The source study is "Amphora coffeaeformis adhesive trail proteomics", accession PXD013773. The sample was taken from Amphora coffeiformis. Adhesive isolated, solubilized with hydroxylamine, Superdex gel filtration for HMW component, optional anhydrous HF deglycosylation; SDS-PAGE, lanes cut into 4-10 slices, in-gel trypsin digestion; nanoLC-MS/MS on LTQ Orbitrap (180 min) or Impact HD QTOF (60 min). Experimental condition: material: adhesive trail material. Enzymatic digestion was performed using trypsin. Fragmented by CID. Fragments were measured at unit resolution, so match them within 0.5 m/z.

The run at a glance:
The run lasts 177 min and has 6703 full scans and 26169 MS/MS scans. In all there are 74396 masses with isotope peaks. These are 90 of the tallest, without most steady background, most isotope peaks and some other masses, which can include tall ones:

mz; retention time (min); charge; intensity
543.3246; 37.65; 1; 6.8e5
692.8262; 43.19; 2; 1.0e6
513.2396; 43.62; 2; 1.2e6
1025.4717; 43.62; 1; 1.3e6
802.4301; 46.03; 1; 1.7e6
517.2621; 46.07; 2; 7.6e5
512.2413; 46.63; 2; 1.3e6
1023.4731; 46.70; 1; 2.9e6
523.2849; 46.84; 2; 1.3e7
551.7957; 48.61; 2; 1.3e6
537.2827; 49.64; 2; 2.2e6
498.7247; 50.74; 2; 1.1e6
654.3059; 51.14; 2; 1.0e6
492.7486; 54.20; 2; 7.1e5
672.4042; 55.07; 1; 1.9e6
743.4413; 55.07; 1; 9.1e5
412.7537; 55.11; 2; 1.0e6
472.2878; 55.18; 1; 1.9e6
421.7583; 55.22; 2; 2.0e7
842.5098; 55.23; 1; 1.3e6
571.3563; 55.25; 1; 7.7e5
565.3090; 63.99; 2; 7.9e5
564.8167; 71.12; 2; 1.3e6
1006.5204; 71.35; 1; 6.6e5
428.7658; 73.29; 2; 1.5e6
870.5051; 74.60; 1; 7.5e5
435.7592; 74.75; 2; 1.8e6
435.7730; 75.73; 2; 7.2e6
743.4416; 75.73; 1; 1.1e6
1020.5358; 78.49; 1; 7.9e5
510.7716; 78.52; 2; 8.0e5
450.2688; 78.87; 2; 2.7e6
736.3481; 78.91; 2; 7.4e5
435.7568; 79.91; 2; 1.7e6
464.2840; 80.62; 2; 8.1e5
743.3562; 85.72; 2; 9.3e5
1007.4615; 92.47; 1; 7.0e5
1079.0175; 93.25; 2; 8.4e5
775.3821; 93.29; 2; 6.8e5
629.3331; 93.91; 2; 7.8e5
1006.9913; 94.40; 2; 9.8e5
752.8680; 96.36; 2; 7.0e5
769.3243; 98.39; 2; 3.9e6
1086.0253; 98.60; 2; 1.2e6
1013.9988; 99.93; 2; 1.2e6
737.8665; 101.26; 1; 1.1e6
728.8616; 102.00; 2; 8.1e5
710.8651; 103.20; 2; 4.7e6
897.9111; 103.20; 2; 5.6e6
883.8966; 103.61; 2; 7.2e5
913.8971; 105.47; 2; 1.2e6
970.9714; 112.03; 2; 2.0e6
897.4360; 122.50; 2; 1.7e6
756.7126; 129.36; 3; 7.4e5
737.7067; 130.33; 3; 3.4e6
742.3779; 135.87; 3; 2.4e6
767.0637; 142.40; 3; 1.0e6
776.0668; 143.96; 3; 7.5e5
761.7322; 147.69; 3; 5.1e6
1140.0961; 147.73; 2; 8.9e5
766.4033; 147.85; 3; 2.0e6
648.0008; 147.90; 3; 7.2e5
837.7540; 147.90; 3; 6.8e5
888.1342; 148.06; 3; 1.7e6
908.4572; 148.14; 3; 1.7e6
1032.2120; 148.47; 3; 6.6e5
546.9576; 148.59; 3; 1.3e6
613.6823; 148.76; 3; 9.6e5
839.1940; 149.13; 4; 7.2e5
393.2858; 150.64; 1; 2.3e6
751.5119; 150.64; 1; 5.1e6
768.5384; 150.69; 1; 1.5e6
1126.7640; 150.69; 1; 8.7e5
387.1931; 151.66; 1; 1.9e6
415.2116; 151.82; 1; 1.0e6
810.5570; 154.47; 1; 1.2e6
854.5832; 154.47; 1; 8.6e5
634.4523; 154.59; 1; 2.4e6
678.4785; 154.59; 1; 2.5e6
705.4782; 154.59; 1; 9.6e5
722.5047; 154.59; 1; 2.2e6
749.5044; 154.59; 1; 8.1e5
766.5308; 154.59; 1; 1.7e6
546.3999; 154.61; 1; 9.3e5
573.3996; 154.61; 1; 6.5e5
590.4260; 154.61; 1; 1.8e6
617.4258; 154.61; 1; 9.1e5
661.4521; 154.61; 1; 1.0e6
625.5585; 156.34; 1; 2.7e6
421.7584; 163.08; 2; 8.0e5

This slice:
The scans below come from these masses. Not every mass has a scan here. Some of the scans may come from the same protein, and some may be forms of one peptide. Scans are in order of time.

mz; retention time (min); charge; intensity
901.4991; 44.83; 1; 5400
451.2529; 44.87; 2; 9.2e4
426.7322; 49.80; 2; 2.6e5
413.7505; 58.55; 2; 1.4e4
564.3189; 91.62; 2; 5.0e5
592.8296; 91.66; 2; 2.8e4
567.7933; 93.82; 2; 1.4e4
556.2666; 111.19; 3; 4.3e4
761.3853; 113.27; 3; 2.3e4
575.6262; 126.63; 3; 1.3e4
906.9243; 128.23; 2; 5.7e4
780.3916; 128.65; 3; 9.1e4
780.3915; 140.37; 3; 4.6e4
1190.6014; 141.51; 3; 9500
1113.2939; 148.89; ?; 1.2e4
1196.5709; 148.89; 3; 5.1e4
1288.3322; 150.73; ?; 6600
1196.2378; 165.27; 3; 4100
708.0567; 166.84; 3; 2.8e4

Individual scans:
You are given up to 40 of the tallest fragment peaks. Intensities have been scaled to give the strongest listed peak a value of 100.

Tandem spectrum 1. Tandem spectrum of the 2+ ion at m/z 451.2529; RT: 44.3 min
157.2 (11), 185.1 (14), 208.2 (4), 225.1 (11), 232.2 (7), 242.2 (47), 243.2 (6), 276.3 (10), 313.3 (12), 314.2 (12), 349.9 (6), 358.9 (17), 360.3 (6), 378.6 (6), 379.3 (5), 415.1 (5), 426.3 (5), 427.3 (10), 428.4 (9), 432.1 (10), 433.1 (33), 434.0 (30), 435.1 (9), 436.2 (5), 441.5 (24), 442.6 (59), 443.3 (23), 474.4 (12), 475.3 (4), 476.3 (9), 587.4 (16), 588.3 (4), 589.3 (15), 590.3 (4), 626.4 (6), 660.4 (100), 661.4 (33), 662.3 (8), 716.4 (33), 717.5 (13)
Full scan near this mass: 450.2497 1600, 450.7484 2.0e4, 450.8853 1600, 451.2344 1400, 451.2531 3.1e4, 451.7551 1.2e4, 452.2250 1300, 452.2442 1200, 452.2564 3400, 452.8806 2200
Assignments: 157.2 a2, 185.1 b2, 276.3 y2, 313.3 b3, 426.3 b4, 442.6 precursor-H2O^2+, 476.3 y4, 589.3 y5, 590.3 y5 M+1, 626.4 b6
Match: IAQLEAEK
Conf.: highly likely

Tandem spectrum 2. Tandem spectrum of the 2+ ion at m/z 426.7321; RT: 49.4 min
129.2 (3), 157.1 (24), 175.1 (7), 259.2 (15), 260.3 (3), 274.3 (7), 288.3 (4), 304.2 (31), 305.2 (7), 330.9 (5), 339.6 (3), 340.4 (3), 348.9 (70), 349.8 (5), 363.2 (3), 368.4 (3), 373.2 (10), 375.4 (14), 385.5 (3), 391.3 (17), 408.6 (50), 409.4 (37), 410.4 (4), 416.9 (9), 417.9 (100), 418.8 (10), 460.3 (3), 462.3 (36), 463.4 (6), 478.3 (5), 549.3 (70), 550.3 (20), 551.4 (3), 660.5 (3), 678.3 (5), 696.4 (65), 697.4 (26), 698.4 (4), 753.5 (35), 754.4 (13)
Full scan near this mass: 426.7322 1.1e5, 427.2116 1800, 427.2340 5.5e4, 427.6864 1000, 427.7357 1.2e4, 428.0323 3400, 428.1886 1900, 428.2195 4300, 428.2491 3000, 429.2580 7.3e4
Assignments: 129.2 a2, 157.1 b2, 175.1 y1, 274.3 y2, 304.2 b3, 348.9 y6^2+, 373.2 b4-H2O, 375.4 y3, 391.3 b4, 417.9 precursor-H2O^2+, 460.3 b5-H2O, 462.3 y4, 463.4 y4 M+1, 478.3 b5, 549.3 y5, 550.3 y5 M+1, 660.5 b7-H2O, 678.3 b7, 696.4 y6, 697.4 y6 M+1, 753.5 y7, 754.4 y7 M+1
Match: VGFSSTVR
Conf.: almost certain

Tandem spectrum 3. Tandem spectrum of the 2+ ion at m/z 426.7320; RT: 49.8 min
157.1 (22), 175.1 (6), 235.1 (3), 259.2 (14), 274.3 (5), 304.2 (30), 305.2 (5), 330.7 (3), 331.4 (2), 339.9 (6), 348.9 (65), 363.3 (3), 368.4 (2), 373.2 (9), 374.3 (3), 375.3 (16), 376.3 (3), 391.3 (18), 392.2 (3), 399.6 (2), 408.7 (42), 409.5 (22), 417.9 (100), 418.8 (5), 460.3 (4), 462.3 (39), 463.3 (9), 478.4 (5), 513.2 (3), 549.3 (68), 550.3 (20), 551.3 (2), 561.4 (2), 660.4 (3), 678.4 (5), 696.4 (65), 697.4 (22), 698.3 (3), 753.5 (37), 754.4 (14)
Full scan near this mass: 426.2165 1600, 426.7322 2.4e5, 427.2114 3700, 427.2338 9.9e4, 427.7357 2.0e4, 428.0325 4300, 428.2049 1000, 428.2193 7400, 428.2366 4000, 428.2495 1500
Same precursor as scan 2 and at about the same time. Shared peaks include scan 2's y1, y2, y3, y4, y5, y6, y6^2+ and y7.
Assignments: 157.1 b2, 175.1 y1, 274.3 y2, 304.2 b3, 348.9 y6^2+, 363.3 a4, 373.2 b4-H2O, 374.3 b4-H2O M+1, 375.3 y3, 376.3 y3 M+1, 391.3 b4, 392.2 b4 M+1, 417.9 precursor-H2O^2+, 460.3 b5-H2O, 462.3 y4, 463.3 y4 M+1, 478.4 b5, 549.3 y5, 550.3 y5 M+1, 561.4 b6-H2O, 660.4 b7-H2O, 696.4 y6, 697.4 y6 M+1, 753.5 y7, 754.4 y7 M+1
Match: VGFSSTVR
Conf.: almost certain

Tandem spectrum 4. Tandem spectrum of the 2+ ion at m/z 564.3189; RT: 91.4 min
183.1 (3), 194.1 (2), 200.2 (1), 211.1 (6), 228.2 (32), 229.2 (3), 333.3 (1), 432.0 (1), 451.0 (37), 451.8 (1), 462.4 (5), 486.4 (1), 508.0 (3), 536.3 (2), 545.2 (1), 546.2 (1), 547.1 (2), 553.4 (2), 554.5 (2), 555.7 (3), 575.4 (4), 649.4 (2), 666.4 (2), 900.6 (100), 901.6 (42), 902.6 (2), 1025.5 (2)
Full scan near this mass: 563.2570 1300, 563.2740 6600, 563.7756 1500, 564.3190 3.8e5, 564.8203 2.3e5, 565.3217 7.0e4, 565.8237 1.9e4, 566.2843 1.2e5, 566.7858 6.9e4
Assignments: 200.2 a2, 211.1 b2-NH3, 228.2 b2, 333.3 y3, 451.0 y8^2+, 462.4 y4, 508.0 y9^2+, 536.3 b5-NH3, 553.4 b5, 575.4 y5, 649.4 b6-NH3, 666.4 b6, 900.6 y8, 901.6 y8 M+1
Match: LNPDLLEVSK
Conf.: almost certain

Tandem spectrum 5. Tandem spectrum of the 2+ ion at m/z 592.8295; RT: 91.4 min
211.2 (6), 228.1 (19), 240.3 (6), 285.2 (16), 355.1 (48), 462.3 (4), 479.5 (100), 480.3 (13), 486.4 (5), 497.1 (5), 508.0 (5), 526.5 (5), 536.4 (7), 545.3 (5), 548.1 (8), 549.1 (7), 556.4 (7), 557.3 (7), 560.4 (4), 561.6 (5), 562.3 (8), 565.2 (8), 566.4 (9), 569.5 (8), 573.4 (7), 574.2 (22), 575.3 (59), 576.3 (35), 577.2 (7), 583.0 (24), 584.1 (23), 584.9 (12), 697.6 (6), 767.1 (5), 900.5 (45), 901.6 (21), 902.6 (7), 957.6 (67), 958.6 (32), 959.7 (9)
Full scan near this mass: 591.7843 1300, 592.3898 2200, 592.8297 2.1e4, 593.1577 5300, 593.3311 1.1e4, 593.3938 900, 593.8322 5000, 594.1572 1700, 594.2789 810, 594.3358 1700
Compared with scan 4, the neutral mass is about 57.02 Da heavier. Recurring here: scan 4's b2, y4 and y5. Moved by the same mass, divided by the ion's charge: that scan's y8 to 957.6, y8^2+ to 479.5, y9^2+ to 536.4.
Assignments: 211.2 b2-NH3, 228.1 b2, 462.3 y4, 479.5 y8^2+, 497.1 b4, 536.4 y9^2+, 557.3 y5-H2O, 575.3 y5, 957.6 y8, 958.6 y8 M+1
Match: LNPD(cam)LLEVSK
Conf.: about even

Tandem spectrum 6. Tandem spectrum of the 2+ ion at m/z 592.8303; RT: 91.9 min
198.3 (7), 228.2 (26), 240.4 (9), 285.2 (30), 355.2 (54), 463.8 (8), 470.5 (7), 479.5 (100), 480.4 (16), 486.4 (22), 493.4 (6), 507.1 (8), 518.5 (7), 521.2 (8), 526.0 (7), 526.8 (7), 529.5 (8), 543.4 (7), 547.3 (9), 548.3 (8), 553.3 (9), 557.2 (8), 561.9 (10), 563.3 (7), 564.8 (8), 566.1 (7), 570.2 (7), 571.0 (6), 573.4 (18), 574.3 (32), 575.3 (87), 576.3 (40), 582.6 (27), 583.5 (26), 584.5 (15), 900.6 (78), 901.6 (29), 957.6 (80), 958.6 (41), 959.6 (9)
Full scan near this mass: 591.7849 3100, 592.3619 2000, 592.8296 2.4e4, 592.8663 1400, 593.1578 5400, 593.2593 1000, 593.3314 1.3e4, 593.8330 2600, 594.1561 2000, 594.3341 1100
Assignments: nothing assigned
Match: none found

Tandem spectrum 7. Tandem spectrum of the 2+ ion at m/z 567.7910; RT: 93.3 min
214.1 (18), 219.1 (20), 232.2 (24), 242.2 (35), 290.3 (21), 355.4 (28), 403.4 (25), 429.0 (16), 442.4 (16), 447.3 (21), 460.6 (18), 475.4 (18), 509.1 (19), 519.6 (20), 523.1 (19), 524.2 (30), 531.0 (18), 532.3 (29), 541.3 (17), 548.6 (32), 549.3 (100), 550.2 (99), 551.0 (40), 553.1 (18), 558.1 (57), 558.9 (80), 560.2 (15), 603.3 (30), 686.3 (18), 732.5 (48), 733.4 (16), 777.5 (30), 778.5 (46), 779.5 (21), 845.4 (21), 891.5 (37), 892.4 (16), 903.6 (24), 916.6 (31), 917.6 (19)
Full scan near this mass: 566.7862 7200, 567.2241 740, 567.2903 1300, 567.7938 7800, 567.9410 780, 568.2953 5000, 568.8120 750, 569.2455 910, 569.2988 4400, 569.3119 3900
Assignments: 214.1 y2-H2O, 219.1 b2, 232.2 y2, 290.3 b3, 403.4 b4, 532.3 b5, 558.9 precursor-H2O^2+, 603.3 y5, 732.5 y6, 733.4 y6 M+1, 845.4 y7, 903.6 b8, 916.6 y8, 917.6 y8 M+1
Match: AFAIEEEIGR
Conf.: almost certain

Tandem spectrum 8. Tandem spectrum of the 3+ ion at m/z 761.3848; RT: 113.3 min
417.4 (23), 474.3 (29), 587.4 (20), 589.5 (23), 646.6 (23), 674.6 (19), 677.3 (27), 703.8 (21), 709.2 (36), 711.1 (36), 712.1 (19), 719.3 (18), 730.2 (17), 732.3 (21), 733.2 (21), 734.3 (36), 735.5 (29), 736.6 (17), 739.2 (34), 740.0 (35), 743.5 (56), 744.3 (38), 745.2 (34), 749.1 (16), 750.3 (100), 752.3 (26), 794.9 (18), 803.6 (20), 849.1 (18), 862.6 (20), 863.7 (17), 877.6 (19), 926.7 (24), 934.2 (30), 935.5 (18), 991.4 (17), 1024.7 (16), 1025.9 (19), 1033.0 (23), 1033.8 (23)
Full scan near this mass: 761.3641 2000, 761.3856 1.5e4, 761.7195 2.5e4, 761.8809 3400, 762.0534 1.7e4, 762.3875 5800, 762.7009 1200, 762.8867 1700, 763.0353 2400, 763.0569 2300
Assignments: 474.3 b4, 587.4 b5, 646.6 y5, 711.1 b13^2+, 862.6 y7
Match: (cam)-IESSLSARSTTETESLKEEK
Conf.: less likely

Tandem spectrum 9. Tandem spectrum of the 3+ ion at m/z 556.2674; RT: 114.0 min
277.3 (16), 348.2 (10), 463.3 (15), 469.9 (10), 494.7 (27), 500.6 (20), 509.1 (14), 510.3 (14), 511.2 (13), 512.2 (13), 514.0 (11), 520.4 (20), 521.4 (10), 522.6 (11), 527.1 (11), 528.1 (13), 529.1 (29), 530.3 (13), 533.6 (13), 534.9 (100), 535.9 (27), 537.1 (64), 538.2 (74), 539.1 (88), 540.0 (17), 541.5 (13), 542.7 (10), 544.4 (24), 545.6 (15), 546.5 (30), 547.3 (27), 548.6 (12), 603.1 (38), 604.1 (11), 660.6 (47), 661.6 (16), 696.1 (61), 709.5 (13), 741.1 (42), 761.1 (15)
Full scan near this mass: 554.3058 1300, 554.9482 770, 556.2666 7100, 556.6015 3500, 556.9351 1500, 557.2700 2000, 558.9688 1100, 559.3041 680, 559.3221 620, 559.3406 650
Assignments: nothing assigned
Match: unassigned

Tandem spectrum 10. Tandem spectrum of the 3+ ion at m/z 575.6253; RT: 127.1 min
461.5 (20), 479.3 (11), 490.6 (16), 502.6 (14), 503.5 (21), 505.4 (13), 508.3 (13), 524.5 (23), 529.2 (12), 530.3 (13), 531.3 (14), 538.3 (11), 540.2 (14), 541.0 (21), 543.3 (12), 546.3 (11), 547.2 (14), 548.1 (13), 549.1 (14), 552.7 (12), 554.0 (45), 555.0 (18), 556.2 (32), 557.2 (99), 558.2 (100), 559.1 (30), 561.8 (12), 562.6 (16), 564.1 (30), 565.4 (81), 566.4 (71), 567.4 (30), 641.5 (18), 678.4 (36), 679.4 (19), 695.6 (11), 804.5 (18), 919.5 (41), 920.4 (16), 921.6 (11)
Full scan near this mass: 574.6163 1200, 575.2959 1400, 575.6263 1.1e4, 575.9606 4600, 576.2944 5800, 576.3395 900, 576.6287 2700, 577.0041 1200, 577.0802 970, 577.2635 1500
Assignments: 461.5 b8^2+, 524.5 y8^2+, 565.4 b5, 641.5 y5, 678.4 b6, 679.4 b6 M+1, 804.5 y6, 919.5 y7, 920.4 y7 M+1
Match: Q(-nh3)RPAEIKDYSPYFK
Conf.: less likely

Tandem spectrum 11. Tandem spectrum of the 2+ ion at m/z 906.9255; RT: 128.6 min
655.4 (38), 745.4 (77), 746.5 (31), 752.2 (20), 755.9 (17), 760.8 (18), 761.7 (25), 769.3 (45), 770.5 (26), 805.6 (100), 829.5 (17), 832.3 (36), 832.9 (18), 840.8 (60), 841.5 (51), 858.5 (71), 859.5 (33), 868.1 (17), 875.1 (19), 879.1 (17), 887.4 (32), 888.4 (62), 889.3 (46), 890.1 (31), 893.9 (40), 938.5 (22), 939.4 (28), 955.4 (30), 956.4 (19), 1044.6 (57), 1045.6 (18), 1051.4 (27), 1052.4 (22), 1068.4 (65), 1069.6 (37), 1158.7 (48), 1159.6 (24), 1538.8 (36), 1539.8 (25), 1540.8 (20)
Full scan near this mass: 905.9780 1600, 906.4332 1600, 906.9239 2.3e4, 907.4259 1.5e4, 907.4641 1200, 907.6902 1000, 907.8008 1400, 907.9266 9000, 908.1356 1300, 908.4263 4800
Assignments: nothing assigned
Match: no confident match

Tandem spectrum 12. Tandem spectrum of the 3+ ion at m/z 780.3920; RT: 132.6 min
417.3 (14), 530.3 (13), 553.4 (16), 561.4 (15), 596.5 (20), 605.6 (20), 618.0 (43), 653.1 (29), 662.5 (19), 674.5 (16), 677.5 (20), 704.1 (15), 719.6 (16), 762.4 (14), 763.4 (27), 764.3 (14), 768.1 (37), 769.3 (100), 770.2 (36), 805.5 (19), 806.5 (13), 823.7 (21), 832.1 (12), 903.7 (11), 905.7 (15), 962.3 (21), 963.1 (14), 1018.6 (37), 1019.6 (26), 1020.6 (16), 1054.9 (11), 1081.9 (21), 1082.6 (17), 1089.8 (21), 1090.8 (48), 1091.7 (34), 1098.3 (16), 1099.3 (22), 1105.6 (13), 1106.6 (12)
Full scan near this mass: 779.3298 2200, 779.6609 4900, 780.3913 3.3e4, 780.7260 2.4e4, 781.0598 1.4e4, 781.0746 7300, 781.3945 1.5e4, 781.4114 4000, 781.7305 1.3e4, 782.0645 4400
Assignments: 561.4 b9^2+, 662.5 b11^2+, 674.5 y11^2+, 832.1 b14-H2O^2+, 962.3 y15^2+, 1018.6 b17^2+
Match: SQEAIH(cam)LRETTDIEVQQER
Conf.: less likely
Not ruled out: SQEAIHLRE(cam)TTDIEVQQER - less likely

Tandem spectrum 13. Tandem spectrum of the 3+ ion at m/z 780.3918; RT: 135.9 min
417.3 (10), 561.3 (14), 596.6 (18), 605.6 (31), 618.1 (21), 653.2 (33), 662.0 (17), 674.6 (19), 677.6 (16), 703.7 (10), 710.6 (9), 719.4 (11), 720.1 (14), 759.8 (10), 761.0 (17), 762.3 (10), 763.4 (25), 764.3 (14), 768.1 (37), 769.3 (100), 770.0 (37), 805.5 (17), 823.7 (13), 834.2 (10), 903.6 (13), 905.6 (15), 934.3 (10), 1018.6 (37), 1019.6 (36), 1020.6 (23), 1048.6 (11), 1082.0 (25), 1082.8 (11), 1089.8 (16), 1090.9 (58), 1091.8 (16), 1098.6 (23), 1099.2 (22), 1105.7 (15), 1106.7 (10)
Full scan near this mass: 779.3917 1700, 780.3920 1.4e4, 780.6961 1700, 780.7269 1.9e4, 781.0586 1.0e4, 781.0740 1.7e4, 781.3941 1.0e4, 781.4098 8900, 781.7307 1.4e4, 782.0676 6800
Assignments: nothing assigned
Match: no peptide assigned

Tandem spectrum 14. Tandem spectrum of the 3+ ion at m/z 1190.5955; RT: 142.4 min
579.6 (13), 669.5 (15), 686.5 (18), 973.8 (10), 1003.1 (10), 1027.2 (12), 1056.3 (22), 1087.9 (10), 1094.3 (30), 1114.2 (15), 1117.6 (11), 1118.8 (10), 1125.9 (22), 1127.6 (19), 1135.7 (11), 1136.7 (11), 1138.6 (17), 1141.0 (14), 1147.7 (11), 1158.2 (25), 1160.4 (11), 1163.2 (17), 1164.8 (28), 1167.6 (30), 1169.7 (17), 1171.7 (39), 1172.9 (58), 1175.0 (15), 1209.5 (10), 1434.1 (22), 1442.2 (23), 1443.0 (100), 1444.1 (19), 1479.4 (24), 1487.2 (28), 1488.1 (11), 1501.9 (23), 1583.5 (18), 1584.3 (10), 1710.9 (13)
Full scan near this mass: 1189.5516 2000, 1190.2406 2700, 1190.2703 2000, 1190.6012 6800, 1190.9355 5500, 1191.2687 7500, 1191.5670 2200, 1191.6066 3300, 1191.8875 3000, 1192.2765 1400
Assignments: 579.6 y11^2+, 1163.2 b20^2+, 1443.0 y26^2+
Match: LEQEIATYRRLLEGEDAHLSSSQFSSGSQSSR via the M+1 peak
Conf.: less likely

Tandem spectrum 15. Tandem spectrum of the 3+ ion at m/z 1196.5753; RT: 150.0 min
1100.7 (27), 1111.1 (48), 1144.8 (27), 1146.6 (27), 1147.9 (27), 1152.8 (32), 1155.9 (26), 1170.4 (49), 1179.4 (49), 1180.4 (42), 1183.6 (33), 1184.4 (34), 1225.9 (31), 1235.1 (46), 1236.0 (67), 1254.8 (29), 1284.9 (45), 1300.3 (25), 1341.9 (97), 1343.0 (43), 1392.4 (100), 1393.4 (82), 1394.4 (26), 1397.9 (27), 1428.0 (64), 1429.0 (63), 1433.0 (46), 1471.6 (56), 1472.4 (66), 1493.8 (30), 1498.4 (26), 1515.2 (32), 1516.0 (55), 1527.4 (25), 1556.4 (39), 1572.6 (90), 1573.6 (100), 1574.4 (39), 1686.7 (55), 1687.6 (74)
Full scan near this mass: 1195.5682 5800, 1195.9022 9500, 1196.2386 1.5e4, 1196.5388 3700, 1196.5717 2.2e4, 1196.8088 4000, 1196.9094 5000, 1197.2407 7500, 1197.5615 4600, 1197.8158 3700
Assignments: 1100.7 b11-H2O, 1111.1 y19^2+, 1184.4 y20^2+, 1235.1 y21^2+, 1284.9 y22^2+, 1428.0 y25^2+, 1471.6 y26^2+, 1498.4 y13, 1515.2 y27^2+, 1572.6 y28^2+, 1686.7 y30^2+
Match: TIDIDSSATDVTFIFDFLSVDSM(ox)ADDQ(deam)KVFAR via the M+1 peak
Conf.: more likely than not

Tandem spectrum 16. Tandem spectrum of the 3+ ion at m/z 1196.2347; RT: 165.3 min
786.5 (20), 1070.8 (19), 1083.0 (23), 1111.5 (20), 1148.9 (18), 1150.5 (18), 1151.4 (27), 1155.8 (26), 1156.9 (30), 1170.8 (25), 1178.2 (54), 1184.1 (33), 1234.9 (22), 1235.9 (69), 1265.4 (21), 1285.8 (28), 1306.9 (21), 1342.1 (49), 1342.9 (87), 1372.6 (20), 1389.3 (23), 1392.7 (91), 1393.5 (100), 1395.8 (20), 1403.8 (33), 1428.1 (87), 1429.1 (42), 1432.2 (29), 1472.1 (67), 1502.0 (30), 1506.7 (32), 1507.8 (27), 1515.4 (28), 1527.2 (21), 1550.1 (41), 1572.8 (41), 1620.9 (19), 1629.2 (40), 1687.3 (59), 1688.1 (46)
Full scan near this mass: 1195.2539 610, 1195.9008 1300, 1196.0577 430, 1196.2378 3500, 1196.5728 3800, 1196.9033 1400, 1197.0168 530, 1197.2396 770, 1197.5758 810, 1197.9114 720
Assignments: 1111.5 y19^2+, 1234.9 y21^2+, 1342.1 y23^2+, 1392.7 y24^2+, 1428.1 y25^2+, 1472.1 y26^2+, 1515.4 y27^2+, 1572.8 y28^2+, 1629.2 y29^2+, 1687.3 y30^2+
Match: TIDIDSSATDVTFIFDFLSVDSM(ox)ADDQ(deam)KVFAR
Conf.: about even

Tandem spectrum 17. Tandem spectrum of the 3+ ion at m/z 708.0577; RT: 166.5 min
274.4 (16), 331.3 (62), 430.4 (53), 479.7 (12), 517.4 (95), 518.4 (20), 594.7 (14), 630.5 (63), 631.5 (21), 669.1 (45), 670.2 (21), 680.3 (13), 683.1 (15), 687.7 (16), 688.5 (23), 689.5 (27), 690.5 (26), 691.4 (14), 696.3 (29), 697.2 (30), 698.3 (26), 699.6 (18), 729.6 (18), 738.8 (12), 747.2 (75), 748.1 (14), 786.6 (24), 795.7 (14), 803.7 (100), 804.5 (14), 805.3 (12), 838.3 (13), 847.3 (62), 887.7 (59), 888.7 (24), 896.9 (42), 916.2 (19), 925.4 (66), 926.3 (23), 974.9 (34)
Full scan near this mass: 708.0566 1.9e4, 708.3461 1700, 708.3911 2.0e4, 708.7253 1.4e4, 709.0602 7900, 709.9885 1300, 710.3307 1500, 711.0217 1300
Assignments: 274.4 y2, 331.3 y3, 430.4 y4, 517.4 y5, 518.4 y5 M+1, 630.5 y6, 631.5 y6 M+1, 669.1 b12^2+, 688.5 b13-H2O^2+, 729.6 y7, 747.2 b14^2+, 786.6 y8, 803.7 b15^2+, 847.3 b16^2+, 887.7 y9, 888.7 y9 M+1, 896.9 b17^2+, 916.2 b18-H2O^2+, 925.4 b18^2+, 974.9 b19^2+
Match: ATIKVPAEFYDTGVLSVGVR
Conf.: almost certain

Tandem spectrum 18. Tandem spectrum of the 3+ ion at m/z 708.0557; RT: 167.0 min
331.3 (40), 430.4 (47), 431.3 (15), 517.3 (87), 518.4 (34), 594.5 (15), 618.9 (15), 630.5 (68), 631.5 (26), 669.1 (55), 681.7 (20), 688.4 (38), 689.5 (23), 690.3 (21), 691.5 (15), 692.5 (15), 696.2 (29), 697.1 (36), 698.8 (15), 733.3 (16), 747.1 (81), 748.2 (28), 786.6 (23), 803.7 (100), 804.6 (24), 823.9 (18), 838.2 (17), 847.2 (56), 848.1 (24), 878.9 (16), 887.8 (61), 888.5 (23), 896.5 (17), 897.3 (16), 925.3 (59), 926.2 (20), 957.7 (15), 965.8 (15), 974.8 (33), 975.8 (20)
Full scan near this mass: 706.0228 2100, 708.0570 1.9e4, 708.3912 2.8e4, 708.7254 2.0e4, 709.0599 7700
Same precursor as scan 17 and at about the same time. Shared peaks include that scan's b17^2+, b18^2+, b19^2+, y3, y4, y5, y6 and y8.
Assignments: 331.3 y3, 430.4 y4, 431.3 y4 M+1, 517.3 y5, 518.4 y5 M+1, 630.5 y6, 631.5 y6 M+1, 669.1 b12^2+, 688.4 b13-H2O^2+, 747.1 b14^2+, 786.6 y8, 803.7 b15^2+, 838.2 b16-H2O^2+, 847.2 b16^2+, 887.8 y9 or b17-H2O^2+, 896.5 b17^2+, 925.3 b18^2+, 957.7 b9, 965.8 b19-H2O^2+, 974.8 b19^2+
Match: ATIKVPAEFYDTGVLSVGVR
Conf.: almost certain

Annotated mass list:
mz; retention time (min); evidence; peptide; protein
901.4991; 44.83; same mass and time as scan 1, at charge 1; IAQLEAEK; Nucleoprotein TPR/MLP1-2 domain-containing protein (A0A7S3LEL3)
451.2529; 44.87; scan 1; IAQLEAEK; Nucleoprotein TPR/MLP1-2 domain-containing protein (A0A7S3LEL3)
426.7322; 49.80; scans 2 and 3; VGFSSTVR; VWFD domain-containing protein (A0A516EZ45)
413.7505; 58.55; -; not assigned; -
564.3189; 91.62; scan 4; LNPDLLEVSK; VWFD domain-containing protein (A0A516EZ45)
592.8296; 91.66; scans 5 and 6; LNPD(cam)LLEVSK (uncertain); VWFD domain-containing protein (A0A516EZ45), if the peptide is right
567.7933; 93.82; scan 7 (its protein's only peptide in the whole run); AFAIEEEIGR; Oxygen-evolving enhancer protein (A0A7S3P902) (rests on one peptide)
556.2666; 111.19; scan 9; not assigned; -
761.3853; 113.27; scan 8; (cam)-IESSLSARSTTETESLKEEK (only a guess); Nucleoprotein TPR/MLP1-2 domain-containing protein (A0A7S3LEL3), if the peptide is right
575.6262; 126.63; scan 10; Q(-nh3)RPAEIKDYSPYFK (only a guess); KRT14 of Homo sapiens (or a close relative), a contaminant, if the peptide is right
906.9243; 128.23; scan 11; not assigned; -
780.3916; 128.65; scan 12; SQEAIH(cam)LRETTDIEVQQER (only a guess); Nucleoprotein TPR/MLP1-2 domain-containing protein (A0A7S3LEL3), if the peptide is right
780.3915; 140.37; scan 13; not assigned; -
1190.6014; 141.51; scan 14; LEQEIATYRRLLEGEDAHLSSSQFSSGSQSSR via the M+1 peak (only a guess); KRT14 of Homo sapiens (or a close relative), a contaminant, if the peptide is right
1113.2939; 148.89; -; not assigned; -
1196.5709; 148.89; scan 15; TIDIDSSATDVTFIFDFLSVDSM(ox)ADDQ(deam)KVFAR via the M+1 peak (uncertain); VWFD domain-containing protein (A0A516EZ45), if the peptide is right
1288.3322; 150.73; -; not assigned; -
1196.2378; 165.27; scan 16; TIDIDSSATDVTFIFDFLSVDSM(ox)ADDQ(deam)KVFAR (uncertain); VWFD domain-containing protein (A0A516EZ45), if the peptide is right
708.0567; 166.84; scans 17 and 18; ATIKVPAEFYDTGVLSVGVR; VWFD domain-containing protein (A0A516EZ45)

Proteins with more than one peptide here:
- Scans 2, 3, 4, 17 and 18: 3 peptides of VWFD domain-containing protein (A0A516EZ45). These scans cover residues 191-200 and 266-293 of its 575 residues. Scans 5, 15 and 16 may belong here too.